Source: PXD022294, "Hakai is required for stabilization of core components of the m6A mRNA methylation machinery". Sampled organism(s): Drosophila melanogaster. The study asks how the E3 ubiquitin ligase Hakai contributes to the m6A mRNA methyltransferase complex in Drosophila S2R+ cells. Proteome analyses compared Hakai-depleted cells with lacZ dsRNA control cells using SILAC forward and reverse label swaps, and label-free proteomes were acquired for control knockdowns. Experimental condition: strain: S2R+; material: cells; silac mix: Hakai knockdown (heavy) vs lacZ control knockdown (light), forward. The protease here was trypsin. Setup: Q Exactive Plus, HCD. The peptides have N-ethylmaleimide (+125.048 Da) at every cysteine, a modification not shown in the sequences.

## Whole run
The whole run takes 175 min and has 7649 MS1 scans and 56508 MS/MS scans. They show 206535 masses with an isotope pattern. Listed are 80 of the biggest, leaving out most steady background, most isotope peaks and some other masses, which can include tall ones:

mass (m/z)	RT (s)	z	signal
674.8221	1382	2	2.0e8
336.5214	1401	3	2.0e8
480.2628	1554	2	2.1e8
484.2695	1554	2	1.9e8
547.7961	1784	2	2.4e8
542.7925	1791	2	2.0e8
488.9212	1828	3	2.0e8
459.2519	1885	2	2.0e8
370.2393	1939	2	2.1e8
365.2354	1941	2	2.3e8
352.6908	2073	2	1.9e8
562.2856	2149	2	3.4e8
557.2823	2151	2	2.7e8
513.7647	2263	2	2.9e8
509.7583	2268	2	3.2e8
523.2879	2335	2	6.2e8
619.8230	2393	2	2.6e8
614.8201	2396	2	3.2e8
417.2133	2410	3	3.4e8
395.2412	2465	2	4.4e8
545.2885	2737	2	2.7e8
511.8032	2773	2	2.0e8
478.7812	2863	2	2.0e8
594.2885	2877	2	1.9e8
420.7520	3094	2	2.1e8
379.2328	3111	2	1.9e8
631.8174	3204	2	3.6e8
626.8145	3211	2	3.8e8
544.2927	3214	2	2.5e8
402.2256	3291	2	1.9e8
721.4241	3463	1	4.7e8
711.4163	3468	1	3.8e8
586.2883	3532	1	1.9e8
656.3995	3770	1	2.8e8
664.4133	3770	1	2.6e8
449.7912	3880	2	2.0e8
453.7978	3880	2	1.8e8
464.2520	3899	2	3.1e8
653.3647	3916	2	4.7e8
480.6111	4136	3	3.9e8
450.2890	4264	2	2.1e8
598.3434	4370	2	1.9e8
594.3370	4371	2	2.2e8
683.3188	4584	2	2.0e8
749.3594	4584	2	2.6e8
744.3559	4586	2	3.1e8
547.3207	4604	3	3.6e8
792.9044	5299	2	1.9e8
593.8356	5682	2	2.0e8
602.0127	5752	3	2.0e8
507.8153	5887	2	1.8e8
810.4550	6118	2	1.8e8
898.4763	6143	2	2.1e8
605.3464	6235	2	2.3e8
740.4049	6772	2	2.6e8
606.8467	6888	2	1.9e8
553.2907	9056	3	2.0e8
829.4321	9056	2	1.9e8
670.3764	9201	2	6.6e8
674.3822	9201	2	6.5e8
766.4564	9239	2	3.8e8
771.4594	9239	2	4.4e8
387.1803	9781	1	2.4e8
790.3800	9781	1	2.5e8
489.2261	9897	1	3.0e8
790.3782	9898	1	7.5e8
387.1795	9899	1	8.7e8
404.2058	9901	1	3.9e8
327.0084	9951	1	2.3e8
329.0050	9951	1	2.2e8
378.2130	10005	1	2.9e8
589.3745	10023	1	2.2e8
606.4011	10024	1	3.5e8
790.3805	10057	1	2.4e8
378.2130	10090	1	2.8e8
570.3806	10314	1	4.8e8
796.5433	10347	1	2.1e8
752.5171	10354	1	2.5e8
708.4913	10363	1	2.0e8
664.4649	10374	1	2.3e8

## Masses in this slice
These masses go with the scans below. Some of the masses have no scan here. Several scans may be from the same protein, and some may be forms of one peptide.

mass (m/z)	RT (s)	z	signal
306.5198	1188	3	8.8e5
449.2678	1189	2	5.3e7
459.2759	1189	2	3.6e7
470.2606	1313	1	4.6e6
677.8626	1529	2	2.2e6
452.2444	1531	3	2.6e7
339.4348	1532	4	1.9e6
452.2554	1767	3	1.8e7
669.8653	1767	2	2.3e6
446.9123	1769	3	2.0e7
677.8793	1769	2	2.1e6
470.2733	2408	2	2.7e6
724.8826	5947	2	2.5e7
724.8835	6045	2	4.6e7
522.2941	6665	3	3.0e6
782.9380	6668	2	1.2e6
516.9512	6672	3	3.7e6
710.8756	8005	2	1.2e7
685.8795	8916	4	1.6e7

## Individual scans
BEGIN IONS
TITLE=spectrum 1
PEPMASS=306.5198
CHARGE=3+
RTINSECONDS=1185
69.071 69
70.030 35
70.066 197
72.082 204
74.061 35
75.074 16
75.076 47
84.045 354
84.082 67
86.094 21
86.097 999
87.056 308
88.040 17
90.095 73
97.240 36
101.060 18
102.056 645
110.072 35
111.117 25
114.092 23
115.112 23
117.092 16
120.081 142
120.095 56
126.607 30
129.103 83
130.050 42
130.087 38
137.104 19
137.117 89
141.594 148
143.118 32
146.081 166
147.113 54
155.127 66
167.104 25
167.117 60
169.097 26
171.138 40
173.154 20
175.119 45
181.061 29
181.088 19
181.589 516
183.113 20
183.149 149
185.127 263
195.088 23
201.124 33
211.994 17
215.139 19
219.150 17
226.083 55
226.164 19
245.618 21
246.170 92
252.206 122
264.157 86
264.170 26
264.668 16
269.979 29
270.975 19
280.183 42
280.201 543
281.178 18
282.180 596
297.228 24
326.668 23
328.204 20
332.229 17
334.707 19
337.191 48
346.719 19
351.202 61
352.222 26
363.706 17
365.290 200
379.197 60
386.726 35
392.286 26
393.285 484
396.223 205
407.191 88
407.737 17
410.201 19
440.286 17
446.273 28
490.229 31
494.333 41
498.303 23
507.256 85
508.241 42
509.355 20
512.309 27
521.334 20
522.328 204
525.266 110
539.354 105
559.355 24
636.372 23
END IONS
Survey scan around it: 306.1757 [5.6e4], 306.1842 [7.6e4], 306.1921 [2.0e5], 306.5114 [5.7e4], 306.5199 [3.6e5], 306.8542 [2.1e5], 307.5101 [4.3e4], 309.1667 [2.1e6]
Ions assigned: 185.127 is y1 +R(+10.01); 282.180 is y2 +P; 141.594 is y2^2+; 396.223 is y3 +N; 525.266 is y4 +E; 280.201 is b2 +R(+10.01)L; 393.285 is b3 +I; 522.328 is b4 +E; 636.372 is b5 +N; 167.117 is y1-18; 264.170 is y2-18; 379.197 is y3-17; 507.256 is y4-18; 508.241 is y4-17; 252.206 is a2; 365.290 is a3; 494.333 is a4; 70.066 is Imm-P; 84.045 is Imm-E-18; 86.097 is Imm-L/I; 87.056 is Imm-N; 102.056 is Imm-E
Best candidate: R(+10.01)LIENPR(+10.01) (98%)
Protein: T-complex protein 1 subunit gamma (CCT3, P48605)

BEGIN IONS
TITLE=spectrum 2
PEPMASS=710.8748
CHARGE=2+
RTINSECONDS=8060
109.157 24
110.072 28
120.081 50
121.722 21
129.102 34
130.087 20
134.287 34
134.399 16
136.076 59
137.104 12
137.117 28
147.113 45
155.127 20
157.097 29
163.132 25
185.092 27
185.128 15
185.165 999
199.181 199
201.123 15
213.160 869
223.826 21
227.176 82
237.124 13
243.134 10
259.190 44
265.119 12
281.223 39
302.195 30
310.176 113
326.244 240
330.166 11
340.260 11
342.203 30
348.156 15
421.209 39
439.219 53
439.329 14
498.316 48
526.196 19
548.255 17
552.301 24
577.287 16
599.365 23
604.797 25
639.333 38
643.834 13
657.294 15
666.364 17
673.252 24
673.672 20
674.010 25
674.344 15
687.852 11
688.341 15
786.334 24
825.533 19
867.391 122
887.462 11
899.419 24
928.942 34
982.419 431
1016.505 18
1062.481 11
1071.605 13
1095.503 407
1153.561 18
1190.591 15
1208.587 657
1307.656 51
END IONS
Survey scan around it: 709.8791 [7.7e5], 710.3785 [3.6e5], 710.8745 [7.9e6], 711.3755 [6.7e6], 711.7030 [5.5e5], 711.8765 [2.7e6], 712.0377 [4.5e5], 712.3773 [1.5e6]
Ions assigned: 147.113 is y1 +K; 310.176 is y2 +Y; 439.219 is y3 +E; 552.301 is y4 +L; 639.333 is y5 +S; 867.391 is y6 +C; 982.419 is y7 +D; 1095.503 is y8 +L; 548.255 is y8^2+; 1208.587 is y9 +L; 604.797 is y9^2+; 1307.656 is y10 +V; 213.160 is b2 +IV; 326.244 is b3 +L; 439.329 is b4 +L; 129.102 is y1-18; 130.087 is y1-17; 421.209 is y3-18; 185.165 is a2; 199.181 is internal LL-28; 201.123 is internal SL; 227.176 is internal LL; 243.134 is internal LE; 330.166 is internal SLE; 342.203 is internal LLD; 136.076 is Imm-Y
Best candidate: IVLLDCSLEYK (99%)
Protein: T-complex protein 1 subunit gamma (CCT3, P48605)

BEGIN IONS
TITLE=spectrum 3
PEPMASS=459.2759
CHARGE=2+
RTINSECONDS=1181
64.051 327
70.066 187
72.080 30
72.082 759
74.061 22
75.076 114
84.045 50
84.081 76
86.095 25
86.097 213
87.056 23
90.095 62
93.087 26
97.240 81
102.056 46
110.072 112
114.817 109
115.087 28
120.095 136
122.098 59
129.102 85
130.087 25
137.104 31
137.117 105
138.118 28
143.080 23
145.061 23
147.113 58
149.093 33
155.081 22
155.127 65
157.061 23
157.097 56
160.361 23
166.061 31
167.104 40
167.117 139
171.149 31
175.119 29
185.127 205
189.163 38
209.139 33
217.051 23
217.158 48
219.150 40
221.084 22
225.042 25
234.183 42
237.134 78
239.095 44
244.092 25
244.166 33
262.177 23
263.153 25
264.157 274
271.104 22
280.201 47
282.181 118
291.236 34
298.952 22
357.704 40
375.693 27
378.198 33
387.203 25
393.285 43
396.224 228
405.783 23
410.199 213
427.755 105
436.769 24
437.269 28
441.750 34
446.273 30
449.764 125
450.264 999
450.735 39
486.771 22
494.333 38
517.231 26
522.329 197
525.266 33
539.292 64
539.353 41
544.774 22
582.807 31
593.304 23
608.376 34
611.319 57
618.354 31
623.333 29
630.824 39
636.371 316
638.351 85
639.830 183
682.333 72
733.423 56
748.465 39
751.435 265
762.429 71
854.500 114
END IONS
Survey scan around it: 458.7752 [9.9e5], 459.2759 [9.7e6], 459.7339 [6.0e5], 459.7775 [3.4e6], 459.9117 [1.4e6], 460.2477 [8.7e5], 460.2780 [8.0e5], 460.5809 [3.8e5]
Same neutral mass as scan 1, at another charge and at about the same time. Recurring here: scan 1's b2, b3, b4, b5, y1, y2, y3 and y4.
Ions assigned: 185.127 is y1 +R(+10.01); 282.181 is y2 +P; 396.224 is y3 +N; 525.266 is y4 +E; 638.351 is y5 +I; 751.435 is y6 +L; 280.201 is b2 +R(+10.01)L; 393.285 is b3 +I; 522.329 is b4 +E; 636.371 is b5 +N; 733.423 is b6 +P; 167.117 is y1-18; 494.333 is a4; 608.376 is a5; 70.066 is Imm-P; 84.045 is Imm-E-18; 86.097 is Imm-L/I; 87.056 is Imm-N; 102.056 is Imm-E
Best candidate: R(+10.01)LIENPR(+10.01) (99%)
Protein: T-complex protein 1 subunit gamma (CCT3, P48605)

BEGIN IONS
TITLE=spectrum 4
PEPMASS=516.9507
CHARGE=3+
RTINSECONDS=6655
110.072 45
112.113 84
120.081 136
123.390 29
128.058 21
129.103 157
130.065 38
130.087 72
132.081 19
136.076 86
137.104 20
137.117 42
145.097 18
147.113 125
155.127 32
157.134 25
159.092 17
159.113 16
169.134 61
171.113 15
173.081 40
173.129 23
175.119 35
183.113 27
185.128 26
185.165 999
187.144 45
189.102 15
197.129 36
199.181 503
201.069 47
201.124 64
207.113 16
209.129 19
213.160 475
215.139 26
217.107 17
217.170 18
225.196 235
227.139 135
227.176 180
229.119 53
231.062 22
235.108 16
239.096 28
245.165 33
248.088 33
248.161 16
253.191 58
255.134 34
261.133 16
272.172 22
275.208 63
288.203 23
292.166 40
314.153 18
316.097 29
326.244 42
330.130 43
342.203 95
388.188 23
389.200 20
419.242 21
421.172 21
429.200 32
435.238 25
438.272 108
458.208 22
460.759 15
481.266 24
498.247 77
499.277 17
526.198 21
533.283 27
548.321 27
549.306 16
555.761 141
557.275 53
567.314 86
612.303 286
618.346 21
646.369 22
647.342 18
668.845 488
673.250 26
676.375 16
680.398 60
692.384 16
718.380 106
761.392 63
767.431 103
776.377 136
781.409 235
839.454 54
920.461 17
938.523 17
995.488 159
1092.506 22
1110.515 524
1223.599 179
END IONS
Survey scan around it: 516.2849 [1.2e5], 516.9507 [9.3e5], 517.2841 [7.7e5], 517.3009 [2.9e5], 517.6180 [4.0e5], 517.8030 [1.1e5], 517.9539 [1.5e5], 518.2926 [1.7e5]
Compared with scan 2, this peptide measures about 128.10 Da heavier. Recurring here: that scan's b2, b3 and y1. Shifted by that mass: that scan's y2 to 438.272 (y3 here), y3 to 567.314 (y4 here), y4 to 680.398 (y5 here), y5 to 767.431 (y6 here), y6 to 995.488 (y7 here).
Ions assigned: 147.113 is y1 +K; 275.208 is y2 +K; 438.272 is y3 +Y; 567.314 is y4 +E; 680.398 is y5 +L; 767.431 is y6 +S; 995.488 is y7 +C; 498.247 is y7^2+; 1110.515 is y8 +D; 555.761 is y8^2+; 1223.599 is y9 +L; 612.303 is y9^2+; 668.845 is y10^2+ +L; 718.380 is y11^2+ +V; 213.160 is b2 +IV; 326.244 is b3 +L; 129.103 is y1-18; 130.087 is y1-17; 549.306 is y4-18; 1092.506 is y8-18; 185.165 is a2; 173.129 is internal SL-28; 183.113 is internal SL-18; 199.181 is internal LL-28; 201.124 is internal SL; 227.176 is internal LL; 229.119 is internal LD; 292.166 is internal YK; 316.097 is internal CS; 342.203 is internal LLD; 136.076 is Imm-Y
Best candidate: IVLLDCSLEYKK (99%)
Protein: T-complex protein 1 subunit gamma (CCT3, P48605)

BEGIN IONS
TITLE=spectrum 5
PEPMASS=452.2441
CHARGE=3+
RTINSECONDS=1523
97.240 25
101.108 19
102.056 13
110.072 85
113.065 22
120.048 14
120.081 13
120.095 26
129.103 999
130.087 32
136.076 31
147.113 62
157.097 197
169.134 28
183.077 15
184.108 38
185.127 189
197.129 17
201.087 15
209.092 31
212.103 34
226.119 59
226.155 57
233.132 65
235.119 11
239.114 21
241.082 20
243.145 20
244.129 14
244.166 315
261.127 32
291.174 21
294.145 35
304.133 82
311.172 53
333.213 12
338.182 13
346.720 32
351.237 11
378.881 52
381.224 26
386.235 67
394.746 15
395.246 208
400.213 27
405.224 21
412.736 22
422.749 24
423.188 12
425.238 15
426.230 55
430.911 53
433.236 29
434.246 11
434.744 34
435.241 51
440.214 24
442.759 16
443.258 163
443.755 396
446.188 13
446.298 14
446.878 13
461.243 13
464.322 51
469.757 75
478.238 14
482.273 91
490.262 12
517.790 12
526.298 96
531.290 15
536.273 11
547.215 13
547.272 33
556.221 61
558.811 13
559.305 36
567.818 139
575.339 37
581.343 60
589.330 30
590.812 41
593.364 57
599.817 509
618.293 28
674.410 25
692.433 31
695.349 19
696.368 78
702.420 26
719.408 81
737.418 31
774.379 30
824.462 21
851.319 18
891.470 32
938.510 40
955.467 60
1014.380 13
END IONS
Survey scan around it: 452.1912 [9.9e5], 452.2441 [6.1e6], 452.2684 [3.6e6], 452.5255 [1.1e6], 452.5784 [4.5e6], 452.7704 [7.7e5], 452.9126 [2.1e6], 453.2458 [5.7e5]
Ions assigned: 147.113 is y1 +K; 244.166 is y2 +P; 381.224 is y3 +H; 482.273 is y4 +T; 581.343 is y5 +V; 291.174 is y5^2+; 696.368 is y6 +D; 824.462 is y7 +K; 412.736 is y7^2+; 938.510 is y8 +N; 469.757 is y8^2+; 526.298 is y9^2+ +I; 599.817 is y10^2+ +M(+15.99); 400.213 is y10^3+; 433.236 is y11^3+ +V; 157.097 is b2 +GV; 304.133 is b3 +M(+15.99); 774.379 is b7; 130.087 is y1-17; 226.155 is y2-18; 461.243 is y8-17^2+; 517.790 is y9-17^2+; 567.818 is y10-64^2+; 590.812 is y10-18^2+; 547.272 is b10-18^2+; 129.103 is a2; 430.911 is precursor-64^3+; 233.132 is internal M(+15.99)I-28; 235.119 is internal HP; 239.114 is internal TH; 243.145 is internal NK; 244.129 is internal KD; 261.127 is internal M(+15.99)I; 338.182 is internal VTH; 101.108 is Imm-K; 110.072 is Imm-H
Best candidate: GVM(+15.99)INKDVTHPK (99%)
Protein: T-complex protein 1 subunit gamma (CCT3, P48605)

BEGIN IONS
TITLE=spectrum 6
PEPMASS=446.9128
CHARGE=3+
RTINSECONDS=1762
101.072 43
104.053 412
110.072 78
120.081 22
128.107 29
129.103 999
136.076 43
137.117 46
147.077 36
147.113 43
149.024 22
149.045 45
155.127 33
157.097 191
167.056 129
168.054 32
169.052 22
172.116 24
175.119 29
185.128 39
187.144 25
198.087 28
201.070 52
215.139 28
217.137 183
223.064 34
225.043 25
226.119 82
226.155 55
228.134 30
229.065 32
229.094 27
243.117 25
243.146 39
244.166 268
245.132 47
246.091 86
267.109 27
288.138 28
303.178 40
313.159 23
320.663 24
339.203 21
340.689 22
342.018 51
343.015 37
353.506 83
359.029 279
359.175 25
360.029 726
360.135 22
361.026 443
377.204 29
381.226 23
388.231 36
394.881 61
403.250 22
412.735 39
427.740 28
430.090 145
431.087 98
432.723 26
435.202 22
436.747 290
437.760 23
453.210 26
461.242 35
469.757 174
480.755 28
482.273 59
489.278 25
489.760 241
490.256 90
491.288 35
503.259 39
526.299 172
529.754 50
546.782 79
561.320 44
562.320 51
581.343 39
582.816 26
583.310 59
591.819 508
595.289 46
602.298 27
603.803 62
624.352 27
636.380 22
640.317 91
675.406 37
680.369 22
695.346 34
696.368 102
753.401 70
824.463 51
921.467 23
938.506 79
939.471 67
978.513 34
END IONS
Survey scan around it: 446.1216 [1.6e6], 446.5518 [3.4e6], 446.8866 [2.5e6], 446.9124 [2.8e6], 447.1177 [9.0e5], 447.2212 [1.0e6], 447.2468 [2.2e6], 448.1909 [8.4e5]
Compared with scan 5, this peptide measures about 15.99 Da lighter. Shared peaks include scan 5's y4, y5, y6, y7, y7^2+, y8, y8^2+ and y9^2+. Shifted by that mass, divided by the ion's charge: that scan's b3 to 288.138, y10^2+ to 591.819, y10^3+ to 394.881.
Ions assigned: 147.113 is y1 +K; 244.166 is y2 +P; 381.226 is y3 +H; 482.273 is y4 +T; 581.343 is y5 +V; 696.368 is y6 +D; 824.463 is y7 +K; 412.735 is y7^2+; 938.506 is y8 +N; 469.757 is y8^2+; 526.299 is y9^2+ +I; 591.819 is y10^2+ +M; 394.881 is y10^3+; 157.097 is b2 +GV; 288.138 is b3 +M; 226.155 is y2-18; 461.242 is y8-17^2+; 582.816 is y10-18^2+; 583.310 is y10-17^2+; 129.103 is a2; 359.175 is internal MIN; 453.210 is internal DVTH; 104.053 is Imm-M; 110.072 is Imm-H
Best candidate: GVMINKDVTHPK (99%)
Protein: T-complex protein 1 subunit gamma (CCT3, P48605)
Apparently also in the isolation window: MNNPQLHDVNR (3+, m/z 446.55): 175.119 is y1; 246.091 is b2; 360.135 is b3; 388.231 is y3; 503.259 is y4; 640.317 is y5; 753.401 is y6; 978.513 is y8

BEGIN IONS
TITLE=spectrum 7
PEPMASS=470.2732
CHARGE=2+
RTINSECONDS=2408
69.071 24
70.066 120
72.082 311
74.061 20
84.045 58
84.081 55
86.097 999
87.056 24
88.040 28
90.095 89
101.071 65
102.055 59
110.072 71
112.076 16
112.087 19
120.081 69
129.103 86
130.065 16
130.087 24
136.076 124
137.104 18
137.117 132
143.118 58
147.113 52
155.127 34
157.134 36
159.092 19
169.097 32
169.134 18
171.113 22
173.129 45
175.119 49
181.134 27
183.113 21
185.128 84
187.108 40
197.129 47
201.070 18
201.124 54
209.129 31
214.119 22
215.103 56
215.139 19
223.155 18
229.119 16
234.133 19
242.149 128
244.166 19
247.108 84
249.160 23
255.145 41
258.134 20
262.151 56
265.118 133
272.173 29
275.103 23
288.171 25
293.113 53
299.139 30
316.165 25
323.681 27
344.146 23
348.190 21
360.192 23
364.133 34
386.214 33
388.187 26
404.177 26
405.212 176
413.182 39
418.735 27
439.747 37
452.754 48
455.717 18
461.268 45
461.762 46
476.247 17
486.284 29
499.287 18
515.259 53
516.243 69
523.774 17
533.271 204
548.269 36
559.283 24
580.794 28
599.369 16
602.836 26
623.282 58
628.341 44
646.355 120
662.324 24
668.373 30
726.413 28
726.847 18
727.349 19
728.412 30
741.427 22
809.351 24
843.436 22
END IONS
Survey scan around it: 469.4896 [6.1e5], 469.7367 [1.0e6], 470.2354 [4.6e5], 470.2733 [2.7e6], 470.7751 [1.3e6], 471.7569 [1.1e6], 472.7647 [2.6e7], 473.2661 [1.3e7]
Ions assigned: 175.119 is y1 +R; 272.173 is y2 +P; 386.214 is y3 +N; 515.259 is y4 +E; 258.134 is y4^2+; 628.341 is y5 +I; 741.427 is y6 +L; 668.373 is b5; 255.145 is y2-17; 461.268 is precursor-18^2+; 461.762 is precursor-17^2+; 70.066 is Imm-P; 84.045 is Imm-E-18; 86.097 is Imm-L/I; 87.056 is Imm-N; 102.055 is Imm-E; 112.087 is Imm-R-17
Best candidate: (+42.01)-RLIENPR (70%) / none of these (30%)
Protein: T-complex protein 1 subunit gamma (CCT3, P48605), if the peptide is right

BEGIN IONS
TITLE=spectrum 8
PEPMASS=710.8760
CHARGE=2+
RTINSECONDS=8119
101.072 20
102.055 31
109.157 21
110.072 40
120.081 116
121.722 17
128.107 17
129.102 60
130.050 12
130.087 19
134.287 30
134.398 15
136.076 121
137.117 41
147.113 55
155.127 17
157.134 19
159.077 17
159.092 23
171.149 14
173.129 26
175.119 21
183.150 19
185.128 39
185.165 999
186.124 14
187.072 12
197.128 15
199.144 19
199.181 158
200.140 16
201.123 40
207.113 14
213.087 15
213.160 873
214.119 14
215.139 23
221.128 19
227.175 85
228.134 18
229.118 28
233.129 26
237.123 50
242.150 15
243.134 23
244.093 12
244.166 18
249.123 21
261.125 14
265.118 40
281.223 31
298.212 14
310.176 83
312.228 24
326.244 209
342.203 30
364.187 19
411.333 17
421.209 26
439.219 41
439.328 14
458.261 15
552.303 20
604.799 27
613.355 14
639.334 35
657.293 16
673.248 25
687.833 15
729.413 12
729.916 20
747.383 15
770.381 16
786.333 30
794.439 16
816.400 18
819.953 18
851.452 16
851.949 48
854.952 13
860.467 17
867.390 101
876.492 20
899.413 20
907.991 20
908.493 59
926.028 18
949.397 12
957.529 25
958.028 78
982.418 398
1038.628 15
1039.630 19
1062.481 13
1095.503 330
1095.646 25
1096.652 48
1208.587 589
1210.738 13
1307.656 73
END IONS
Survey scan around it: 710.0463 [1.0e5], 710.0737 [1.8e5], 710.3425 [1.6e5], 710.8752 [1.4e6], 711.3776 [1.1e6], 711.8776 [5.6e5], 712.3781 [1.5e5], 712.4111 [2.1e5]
Same precursor as scan 2. The peaks in common include scan 2's y4, y5, y6, y7, y8, y9, y9^2+ and y10.
Ions assigned: 147.113 is y1 +K; 310.176 is y2 +Y; 439.219 is y3 +E; 552.303 is y4 +L; 639.334 is y5 +S; 867.390 is y6 +C; 982.418 is y7 +D; 1095.503 is y8 +L; 1208.587 is y9 +L; 604.799 is y9^2+; 1307.656 is y10 +V; 213.160 is b2 +IV; 326.244 is b3 +L; 439.328 is b4 +L; 129.102 is y1-18; 130.087 is y1-17; 421.209 is y3-18; 185.165 is a2; 411.333 is a4; 173.129 is internal SL-28; 199.181 is internal LL-28; 201.123 is internal SL; 215.139 is internal LE-28; 227.175 is internal LL; 229.118 is internal LD; 243.134 is internal LE; 342.203 is internal LLD; 102.055 is Imm-E; 136.076 is Imm-Y
Best candidate: IVLLDCSLEYK (99%)
Protein: T-complex protein 1 subunit gamma (CCT3, P48605)

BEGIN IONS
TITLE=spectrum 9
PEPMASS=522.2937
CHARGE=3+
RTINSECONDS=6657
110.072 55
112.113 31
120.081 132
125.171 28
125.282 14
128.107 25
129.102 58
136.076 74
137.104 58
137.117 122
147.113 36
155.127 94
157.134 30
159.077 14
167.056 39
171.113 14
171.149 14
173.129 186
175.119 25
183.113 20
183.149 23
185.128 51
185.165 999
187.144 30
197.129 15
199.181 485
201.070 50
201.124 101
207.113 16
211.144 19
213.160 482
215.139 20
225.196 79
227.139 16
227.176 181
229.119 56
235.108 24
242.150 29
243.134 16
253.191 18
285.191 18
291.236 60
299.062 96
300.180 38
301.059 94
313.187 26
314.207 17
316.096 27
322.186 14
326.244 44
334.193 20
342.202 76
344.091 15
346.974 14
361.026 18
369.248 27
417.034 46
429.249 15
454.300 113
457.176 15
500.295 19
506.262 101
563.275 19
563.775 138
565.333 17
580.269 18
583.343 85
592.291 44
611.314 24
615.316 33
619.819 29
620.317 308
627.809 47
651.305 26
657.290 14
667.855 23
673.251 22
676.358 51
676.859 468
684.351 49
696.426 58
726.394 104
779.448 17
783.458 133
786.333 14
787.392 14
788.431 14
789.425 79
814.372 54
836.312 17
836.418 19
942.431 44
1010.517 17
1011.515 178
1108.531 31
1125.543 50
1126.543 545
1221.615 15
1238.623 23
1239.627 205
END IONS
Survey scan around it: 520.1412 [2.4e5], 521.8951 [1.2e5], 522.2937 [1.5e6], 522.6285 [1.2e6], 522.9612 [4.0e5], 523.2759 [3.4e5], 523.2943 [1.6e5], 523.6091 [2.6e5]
Relative to scan 4, this peptide measures about 16.03 Da heavier. Recurring here: that scan's b2 and b3. Shifted by that mass: that scan's y2 to 291.236, y3 to 454.300, y4 to 583.343, y5 to 696.426, y6 to 783.458.
Ions assigned: 155.127 is y1 +K(+8.01); 291.236 is y2 +K(+8.01); 454.300 is y3 +Y; 583.343 is y4 +E; 696.426 is y5 +L; 783.458 is y6 +S; 1011.515 is y7 +C; 506.262 is y7^2+; 1126.543 is y8 +D; 563.775 is y8^2+; 1239.627 is y9 +L; 620.317 is y9^2+; 676.859 is y10^2+ +L; 726.394 is y11^2+ +V; 213.160 is b2 +IV; 326.244 is b3 +L; 137.117 is y1-18; 565.333 is y4-18; 1108.531 is y8-18; 1221.615 is y9-18; 611.314 is y9-18^2+; 667.855 is y10-18^2+; 185.165 is a2; 173.129 is internal SL-28; 183.113 is internal SL-18; 199.181 is internal LL-28; 201.124 is internal SL; 215.139 is internal LE-28; 227.176 is internal LL; 229.119 is internal LD; 243.134 is internal LE; 300.180 is internal YK(+8.01); 316.096 is internal CS; 342.202 is internal LLD; 344.091 is internal DC; 457.176 is internal LDC; 136.076 is Imm-Y
Best candidate: IVLLDCSLEYK(+8.01)K(+8.01) (99%)
Protein: T-complex protein 1 subunit gamma (CCT3, P48605)

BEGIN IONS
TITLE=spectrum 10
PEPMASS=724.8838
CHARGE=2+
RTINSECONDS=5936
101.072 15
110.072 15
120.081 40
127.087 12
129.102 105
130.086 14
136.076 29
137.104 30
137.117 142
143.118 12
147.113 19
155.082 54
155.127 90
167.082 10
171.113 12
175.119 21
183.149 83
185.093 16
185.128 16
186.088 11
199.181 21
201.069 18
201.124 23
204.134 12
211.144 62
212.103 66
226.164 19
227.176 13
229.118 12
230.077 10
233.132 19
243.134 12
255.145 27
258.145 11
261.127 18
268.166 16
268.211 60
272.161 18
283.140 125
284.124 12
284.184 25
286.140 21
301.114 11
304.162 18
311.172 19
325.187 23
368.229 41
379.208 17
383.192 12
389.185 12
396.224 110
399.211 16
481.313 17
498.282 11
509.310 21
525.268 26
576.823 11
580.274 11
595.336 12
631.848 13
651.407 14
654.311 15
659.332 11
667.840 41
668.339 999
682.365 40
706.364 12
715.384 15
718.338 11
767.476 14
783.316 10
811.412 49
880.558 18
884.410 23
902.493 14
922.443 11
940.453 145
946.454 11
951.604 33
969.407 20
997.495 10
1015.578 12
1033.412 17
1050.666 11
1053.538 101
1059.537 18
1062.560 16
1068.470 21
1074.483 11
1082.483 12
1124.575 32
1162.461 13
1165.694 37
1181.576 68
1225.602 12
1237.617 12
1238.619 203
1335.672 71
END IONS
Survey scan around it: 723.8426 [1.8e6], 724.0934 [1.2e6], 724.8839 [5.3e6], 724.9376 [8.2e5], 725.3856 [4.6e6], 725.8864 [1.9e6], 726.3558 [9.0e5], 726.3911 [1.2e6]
Ions assigned: 155.127 is y1 +K(+8.01); 268.211 is y2 +L; 595.336 is y4 +CV; 682.365 is y5 +S; 811.412 is y6 +E; 940.453 is y7 +E; 1053.538 is y8 +I; 1124.575 is y9 +A; 1238.619 is y11 +GG; 1335.672 is y12 +P; 668.339 is y12^2+; 211.144 is b2 +IP; 268.166 is b3 +G; 325.187 is b4 +G; 396.224 is b5 +A; 509.310 is b6 +I; 1082.483 is b10; 137.117 is y1-18; 922.443 is y7-18; 659.332 is y12-18^2+; 183.149 is a2; 368.229 is a5; 481.313 is a6; 127.087 is internal PG-28; 155.082 is internal PG; 185.128 is internal AI; 186.088 is internal GGA; 212.103 is internal PGG; 243.134 is internal IE; 283.140 is internal PGGA; 525.268 is internal PGGAIE
Best candidate: IPGGAIEESCVLK(+8.01) (99%)
Protein: T-complex protein 1 subunit gamma (CCT3, P48605)

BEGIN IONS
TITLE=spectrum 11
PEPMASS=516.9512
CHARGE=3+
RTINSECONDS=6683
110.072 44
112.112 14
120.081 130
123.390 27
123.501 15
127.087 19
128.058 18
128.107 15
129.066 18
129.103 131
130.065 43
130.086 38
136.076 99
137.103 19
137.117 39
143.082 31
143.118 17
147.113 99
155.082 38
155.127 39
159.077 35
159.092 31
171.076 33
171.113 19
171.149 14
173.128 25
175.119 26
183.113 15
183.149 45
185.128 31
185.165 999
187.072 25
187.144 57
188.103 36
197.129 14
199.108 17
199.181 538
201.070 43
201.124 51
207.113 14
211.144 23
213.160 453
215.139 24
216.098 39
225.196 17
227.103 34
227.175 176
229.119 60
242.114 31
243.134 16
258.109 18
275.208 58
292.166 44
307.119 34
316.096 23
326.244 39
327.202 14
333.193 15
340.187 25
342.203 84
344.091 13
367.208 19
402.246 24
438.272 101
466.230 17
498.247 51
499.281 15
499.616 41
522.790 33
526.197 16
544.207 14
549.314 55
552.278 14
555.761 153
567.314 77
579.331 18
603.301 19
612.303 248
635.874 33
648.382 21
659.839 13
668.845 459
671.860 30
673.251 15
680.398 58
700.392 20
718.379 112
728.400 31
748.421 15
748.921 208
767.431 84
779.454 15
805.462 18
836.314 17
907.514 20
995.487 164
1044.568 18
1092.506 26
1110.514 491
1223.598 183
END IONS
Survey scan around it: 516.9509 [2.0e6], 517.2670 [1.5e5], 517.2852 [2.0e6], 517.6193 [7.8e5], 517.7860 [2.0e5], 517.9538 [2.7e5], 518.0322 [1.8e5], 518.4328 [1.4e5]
The same precursor as scan 4 and at about the same time. The peaks in common include that scan's y7, y7^2+, y8, y8^2+, y9, y9^2+, y10^2+ and y11^2+.
Ions assigned: 147.113 is y1 +K; 275.208 is y2 +K; 438.272 is y3 +Y; 567.314 is y4 +E; 680.398 is y5 +L; 767.431 is y6 +S; 995.487 is y7 +C; 498.247 is y7^2+; 1110.514 is y8 +D; 555.761 is y8^2+; 1223.598 is y9 +L; 612.303 is y9^2+; 668.845 is y10^2+ +L; 718.379 is y11^2+ +V; 213.160 is b2 +IV; 326.244 is b3 +L; 129.103 is y1-18; 130.086 is y1-17; 1092.506 is y8-18; 603.301 is y9-18^2+; 659.839 is y10-18^2+; 185.165 is a2; 173.128 is internal SL-28; 183.113 is internal SL-18; 199.181 is internal LL-28; 201.124 is internal SL; 215.139 is internal LE-28; 227.175 is internal LL; 229.119 is internal LD; 243.134 is internal LE; 292.166 is internal YK; 316.096 is internal CS; 342.203 is internal LLD; 344.091 is internal DC; 544.207 is internal LDCS; 136.076 is Imm-Y
Best candidate: IVLLDCSLEYKK (99%)
Protein: T-complex protein 1 subunit gamma (CCT3, P48605)

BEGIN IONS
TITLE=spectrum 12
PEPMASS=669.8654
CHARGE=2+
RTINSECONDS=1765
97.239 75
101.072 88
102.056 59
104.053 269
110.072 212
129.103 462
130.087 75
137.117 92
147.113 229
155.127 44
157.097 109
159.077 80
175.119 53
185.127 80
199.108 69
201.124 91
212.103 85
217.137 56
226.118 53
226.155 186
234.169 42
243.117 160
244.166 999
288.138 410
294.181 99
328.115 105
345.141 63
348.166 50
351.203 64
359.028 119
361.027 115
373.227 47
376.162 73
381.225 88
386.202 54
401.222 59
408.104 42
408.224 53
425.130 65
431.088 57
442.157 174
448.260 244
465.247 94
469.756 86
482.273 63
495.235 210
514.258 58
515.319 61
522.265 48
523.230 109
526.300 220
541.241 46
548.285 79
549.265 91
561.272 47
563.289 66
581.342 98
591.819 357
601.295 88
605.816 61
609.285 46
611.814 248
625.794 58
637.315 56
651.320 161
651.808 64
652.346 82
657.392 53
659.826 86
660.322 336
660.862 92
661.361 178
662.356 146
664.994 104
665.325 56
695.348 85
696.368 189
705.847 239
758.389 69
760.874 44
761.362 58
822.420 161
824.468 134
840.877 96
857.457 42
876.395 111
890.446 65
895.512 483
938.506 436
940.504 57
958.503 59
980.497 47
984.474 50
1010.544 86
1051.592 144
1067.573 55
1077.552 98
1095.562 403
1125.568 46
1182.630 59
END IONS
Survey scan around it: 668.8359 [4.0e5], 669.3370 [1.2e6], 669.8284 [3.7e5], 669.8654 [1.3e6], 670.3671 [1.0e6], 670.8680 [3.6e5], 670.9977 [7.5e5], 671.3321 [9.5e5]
The same neutral mass as scan 6, in a different charge state and at about the same time. Shared peaks include that scan's y4, y5, y6, y7, y8, y8^2+, y9^2+ and y10^2+.
Ions assigned: 147.113 is y1 +K; 244.166 is y2 +P; 381.225 is y3 +H; 482.273 is y4 +T; 581.342 is y5 +V; 696.368 is y6 +D; 824.468 is y7 +K; 938.506 is y8 +N; 469.756 is y8^2+; 1051.592 is y9 +I; 526.300 is y9^2+; 1182.630 is y10 +M; 591.819 is y10^2+; 157.097 is b2 +GV; 288.138 is b3 +M; 401.222 is b4 +I; 758.389 is b7 +NKD; 857.457 is b8 +V; 958.503 is b9 +T; 1095.562 is b10 +H; 548.285 is b10^2+; 130.087 is y1-17; 226.155 is y2-18; 465.247 is y4-17; 1077.552 is b10-18; 129.103 is a2; 373.227 is a4; 1067.573 is a10; 660.862 is precursor-18^2+; 201.124 is internal VT; 104.053 is Imm-M; 110.072 is Imm-H
Best candidate: GVMINKDVTHPK (99%)
Protein: T-complex protein 1 subunit gamma (CCT3, P48605)

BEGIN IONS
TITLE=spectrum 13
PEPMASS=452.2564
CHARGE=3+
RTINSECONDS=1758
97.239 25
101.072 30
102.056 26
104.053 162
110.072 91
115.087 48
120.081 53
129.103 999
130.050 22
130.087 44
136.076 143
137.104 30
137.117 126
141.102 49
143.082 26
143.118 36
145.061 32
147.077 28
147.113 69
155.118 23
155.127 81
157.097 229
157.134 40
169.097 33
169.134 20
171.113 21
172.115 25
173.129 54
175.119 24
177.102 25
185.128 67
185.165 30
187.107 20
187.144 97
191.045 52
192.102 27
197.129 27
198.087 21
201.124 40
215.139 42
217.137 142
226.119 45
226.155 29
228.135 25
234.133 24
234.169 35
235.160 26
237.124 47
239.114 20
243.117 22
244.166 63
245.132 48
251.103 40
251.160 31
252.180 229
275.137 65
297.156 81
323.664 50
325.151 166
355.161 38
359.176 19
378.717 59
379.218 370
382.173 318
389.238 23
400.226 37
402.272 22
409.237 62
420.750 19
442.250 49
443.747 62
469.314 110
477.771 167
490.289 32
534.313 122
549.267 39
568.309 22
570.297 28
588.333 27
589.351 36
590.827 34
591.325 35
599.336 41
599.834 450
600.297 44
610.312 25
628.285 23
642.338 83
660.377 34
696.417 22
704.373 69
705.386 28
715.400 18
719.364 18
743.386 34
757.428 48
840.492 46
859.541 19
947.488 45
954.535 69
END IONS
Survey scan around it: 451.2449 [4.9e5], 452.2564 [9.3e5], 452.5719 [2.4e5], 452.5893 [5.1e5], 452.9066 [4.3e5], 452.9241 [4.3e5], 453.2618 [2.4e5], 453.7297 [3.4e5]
Against scan 6, the neutral mass is about 16.03 Da heavier. The peaks in common include scan 6's b2. Shifted by that mass, divided by the ion's charge: that scan's y7 to 840.492, y7^2+ to 420.750, y8 to 954.535, y8^2+ to 477.771, y9^2+ to 534.313.
Ions assigned: 155.127 is y1 +K(+8.01); 252.180 is y2 +P; 389.238 is y3 +H; 490.289 is y4 +T; 589.351 is y5 +V; 840.492 is y7 +K(+8.01)D; 420.750 is y7^2+; 954.535 is y8 +N; 477.771 is y8^2+; 534.313 is y9^2+ +I; 599.834 is y10^2+ +M; 400.226 is y10^3+; 157.097 is b2 +GV; 137.117 is y1-18; 234.169 is y2-18; 590.827 is y10-18^2+; 591.325 is y10-17^2+; 129.103 is a2; 173.129 is internal VT-28; 201.124 is internal VT; 217.137 is internal MI-28; 228.135 is internal IN; 239.114 is internal TH; 245.132 is internal MI; 251.160 is internal NK(+8.01); 359.176 is internal MIN; 104.053 is Imm-M; 110.072 is Imm-H
Best candidate: GVMINK(+8.01)DVTHPK(+8.01) (99%)
Protein: T-complex protein 1 subunit gamma (CCT3, P48605)

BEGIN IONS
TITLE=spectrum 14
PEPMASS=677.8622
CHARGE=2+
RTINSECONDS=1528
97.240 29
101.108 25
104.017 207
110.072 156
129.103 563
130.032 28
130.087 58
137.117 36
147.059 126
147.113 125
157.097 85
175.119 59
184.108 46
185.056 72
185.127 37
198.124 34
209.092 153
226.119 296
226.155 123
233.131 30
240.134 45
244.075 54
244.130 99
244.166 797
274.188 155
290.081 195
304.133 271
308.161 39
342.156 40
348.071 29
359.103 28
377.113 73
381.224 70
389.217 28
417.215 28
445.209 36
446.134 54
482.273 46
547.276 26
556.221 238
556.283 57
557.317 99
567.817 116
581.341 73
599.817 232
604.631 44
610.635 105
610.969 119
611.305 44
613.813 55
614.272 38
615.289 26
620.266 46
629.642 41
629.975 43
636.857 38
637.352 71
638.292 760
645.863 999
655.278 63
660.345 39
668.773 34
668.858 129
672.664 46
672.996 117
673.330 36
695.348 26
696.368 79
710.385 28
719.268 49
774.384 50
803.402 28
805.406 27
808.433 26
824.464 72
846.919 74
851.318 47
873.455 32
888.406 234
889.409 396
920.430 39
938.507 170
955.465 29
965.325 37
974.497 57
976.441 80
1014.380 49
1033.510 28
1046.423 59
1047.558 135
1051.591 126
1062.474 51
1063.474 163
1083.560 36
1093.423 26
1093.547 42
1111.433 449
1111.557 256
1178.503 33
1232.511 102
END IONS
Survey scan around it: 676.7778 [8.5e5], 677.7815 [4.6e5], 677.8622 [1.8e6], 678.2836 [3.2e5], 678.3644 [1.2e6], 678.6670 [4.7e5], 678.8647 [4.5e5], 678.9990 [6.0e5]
The same neutral mass as scan 5, in a different charge state and at about the same time. Recurring here: that scan's y2, y3, y4, y5, y6, y7, y8 and y10^2+.
Ions assigned: 147.113 is y1 +K; 244.166 is y2 +P; 381.224 is y3 +H; 482.273 is y4 +T; 581.341 is y5 +V; 696.368 is y6 +D; 824.464 is y7 +K; 938.507 is y8 +N; 1051.591 is y9 +I; 599.817 is y10^2+ +M(+15.99); 157.097 is b2 +GV; 304.133 is b3 +M(+15.99); 417.215 is b4 +I; 774.384 is b7 +NKD; 873.455 is b8 +V; 974.497 is b9 +T; 1111.557 is b10 +H; 556.283 is b10^2+; 130.087 is y1-17; 226.155 is y2-18; 567.817 is y10-64^2+; 240.134 is b3-64; 710.385 is b7-64; 1047.558 is b10-64; 1093.547 is b10-18; 547.276 is b10-18^2+; 129.103 is a2; 1083.560 is a10; 645.863 is precursor-64^2+; 668.858 is precursor-18^2+; 101.108 is Imm-K; 110.072 is Imm-H
Best candidate: GVM(+15.99)INKDVTHPK (99%)
Protein: T-complex protein 1 subunit gamma (CCT3, P48605)
Apparently also in the isolation window: FGHSSEKEVLDKQGETDK (3+, m/z 678.67): 342.156 is b3; 805.406 is y7; 920.430 is y8; 1033.510 is y9

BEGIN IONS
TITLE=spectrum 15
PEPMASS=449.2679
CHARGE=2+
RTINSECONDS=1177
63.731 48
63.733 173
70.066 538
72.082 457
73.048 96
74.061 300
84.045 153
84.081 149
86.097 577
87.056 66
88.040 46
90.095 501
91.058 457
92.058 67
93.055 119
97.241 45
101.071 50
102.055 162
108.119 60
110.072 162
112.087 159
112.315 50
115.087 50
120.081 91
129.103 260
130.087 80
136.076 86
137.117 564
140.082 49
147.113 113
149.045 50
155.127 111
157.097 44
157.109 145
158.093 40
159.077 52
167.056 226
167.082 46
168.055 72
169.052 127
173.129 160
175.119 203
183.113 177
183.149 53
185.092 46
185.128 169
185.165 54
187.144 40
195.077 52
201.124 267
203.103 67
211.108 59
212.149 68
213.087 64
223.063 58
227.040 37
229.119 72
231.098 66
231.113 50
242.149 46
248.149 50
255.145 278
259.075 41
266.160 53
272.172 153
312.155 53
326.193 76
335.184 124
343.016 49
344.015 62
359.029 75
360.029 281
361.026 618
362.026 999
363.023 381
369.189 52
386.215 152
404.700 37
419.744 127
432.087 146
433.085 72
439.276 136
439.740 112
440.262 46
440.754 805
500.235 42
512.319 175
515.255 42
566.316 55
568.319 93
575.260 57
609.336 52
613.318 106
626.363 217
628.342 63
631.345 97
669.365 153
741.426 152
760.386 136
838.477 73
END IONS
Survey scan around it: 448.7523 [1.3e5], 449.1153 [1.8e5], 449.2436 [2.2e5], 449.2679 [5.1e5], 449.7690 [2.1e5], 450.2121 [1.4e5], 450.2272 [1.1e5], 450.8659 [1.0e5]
Ions assigned: 175.119 is y1 +R; 272.172 is y2 +P; 386.215 is y3 +N; 515.255 is y4 +E; 628.342 is y5 +I; 741.426 is y6 +L; 512.319 is b4; 626.363 is b5 +N; 157.109 is y1-18; 158.093 is y1-17; 255.145 is y2-17; 369.189 is y3-17; 248.149 is b4-17^2+; 609.336 is b5-17; 440.262 is precursor-18^2+; 440.754 is precursor-17^2+; 70.066 is Imm-P; 84.045 is Imm-E-18; 86.097 is Imm-L/I; 87.056 is Imm-N; 102.055 is Imm-E; 112.087 is Imm-R-17
Best candidate: RLIENPR (99%)
Protein: T-complex protein 1 subunit gamma (CCT3, P48605)

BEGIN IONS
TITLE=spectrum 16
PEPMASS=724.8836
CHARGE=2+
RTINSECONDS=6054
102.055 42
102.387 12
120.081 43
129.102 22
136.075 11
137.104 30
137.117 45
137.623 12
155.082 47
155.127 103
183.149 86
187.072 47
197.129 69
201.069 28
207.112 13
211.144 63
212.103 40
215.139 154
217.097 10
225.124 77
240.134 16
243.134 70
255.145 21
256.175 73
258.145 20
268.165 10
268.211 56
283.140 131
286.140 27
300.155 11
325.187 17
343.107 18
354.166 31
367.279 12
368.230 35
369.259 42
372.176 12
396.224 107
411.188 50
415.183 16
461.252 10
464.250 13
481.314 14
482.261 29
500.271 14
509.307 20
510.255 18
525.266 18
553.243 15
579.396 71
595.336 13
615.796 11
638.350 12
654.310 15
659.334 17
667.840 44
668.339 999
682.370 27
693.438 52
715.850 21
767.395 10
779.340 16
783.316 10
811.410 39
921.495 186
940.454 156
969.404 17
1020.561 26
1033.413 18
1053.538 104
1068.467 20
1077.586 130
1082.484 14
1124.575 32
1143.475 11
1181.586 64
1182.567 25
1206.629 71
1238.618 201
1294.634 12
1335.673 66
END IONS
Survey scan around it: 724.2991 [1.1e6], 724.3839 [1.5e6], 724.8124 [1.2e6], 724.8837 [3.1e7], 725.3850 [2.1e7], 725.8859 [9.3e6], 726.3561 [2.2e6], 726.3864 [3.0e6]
Same precursor as scan 10, but 2 min later. Recurring here: scan 10's y5, y6, y7, y8, y9, y11, y12 and y12^2+.
Ions assigned: 155.127 is y1 +K(+8.01); 268.211 is y2 +L; 367.279 is y3 +V; 595.336 is y4 +C; 682.370 is y5 +S; 811.410 is y6 +E; 940.454 is y7 +E; 1053.538 is y8 +I; 1124.575 is y9 +A; 1181.586 is y10 +G; 1238.618 is y11 +G; 1335.673 is y12 +P; 668.339 is y12^2+; 211.144 is b2 +IP; 268.165 is b3 +G; 325.187 is b4 +G; 396.224 is b5 +A; 509.307 is b6 +I; 638.350 is b7 +E; 767.395 is b8 +E; 1082.484 is b10 +SC; 1294.634 is b12 +VL; 137.117 is y1-18; 659.334 is y12-18^2+; 183.149 is a2; 368.230 is a5; 481.314 is a6; 155.082 is internal PG; 212.103 is internal PGG; 215.139 is internal IE-28; 225.124 is internal IE-18; 243.134 is internal IE; 283.140 is internal PGGA; 354.166 is internal IEE-18; 372.176 is internal IEE; 525.266 is internal PGGAIE; 102.055 is Imm-E
Best candidate: IPGGAIEESCVLK(+8.01) (99%)
Protein: T-complex protein 1 subunit gamma (CCT3, P48605)

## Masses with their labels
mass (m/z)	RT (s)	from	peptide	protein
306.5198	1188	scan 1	R(+10.01)LIENPR(+10.01)	CCT3
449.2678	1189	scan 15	RLIENPR	CCT3
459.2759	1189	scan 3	R(+10.01)LIENPR(+10.01)	CCT3
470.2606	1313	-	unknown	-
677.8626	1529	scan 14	GVM(+15.99)INKDVTHPK	CCT3
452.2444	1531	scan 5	GVM(+15.99)INKDVTHPK	CCT3
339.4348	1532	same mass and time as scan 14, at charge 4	GVM(+15.99)INKDVTHPK	CCT3
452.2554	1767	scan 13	GVMINK(+8.01)DVTHPK(+8.01)	CCT3
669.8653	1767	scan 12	GVMINKDVTHPK	CCT3
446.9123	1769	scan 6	GVMINKDVTHPK	CCT3
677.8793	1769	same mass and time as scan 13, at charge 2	GVMINK(+8.01)DVTHPK(+8.01)	CCT3
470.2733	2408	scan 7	(+42.01)-RLIENPR (uncertain)	CCT3, if the peptide is right
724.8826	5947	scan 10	IPGGAIEESCVLK(+8.01)	CCT3
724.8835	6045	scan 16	IPGGAIEESCVLK(+8.01)	CCT3
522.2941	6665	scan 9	IVLLDCSLEYK(+8.01)K(+8.01)	CCT3
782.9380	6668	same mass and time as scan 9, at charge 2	IVLLDCSLEYK(+8.01)K(+8.01)	CCT3
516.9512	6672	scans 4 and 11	IVLLDCSLEYKK	CCT3
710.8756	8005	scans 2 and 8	IVLLDCSLEYK	CCT3
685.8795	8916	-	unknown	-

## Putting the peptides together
- Scans 1, 2, 3, 4, 5, 6, 8, 9, 10, 11, 12, 13, 14, 15 and 16: 5 peptides of T-complex protein 1 subunit gamma (CCT3, P48605). These scans cover residues 206-230 and 233-251 of its 544 residues. Scan 7 may belong here too.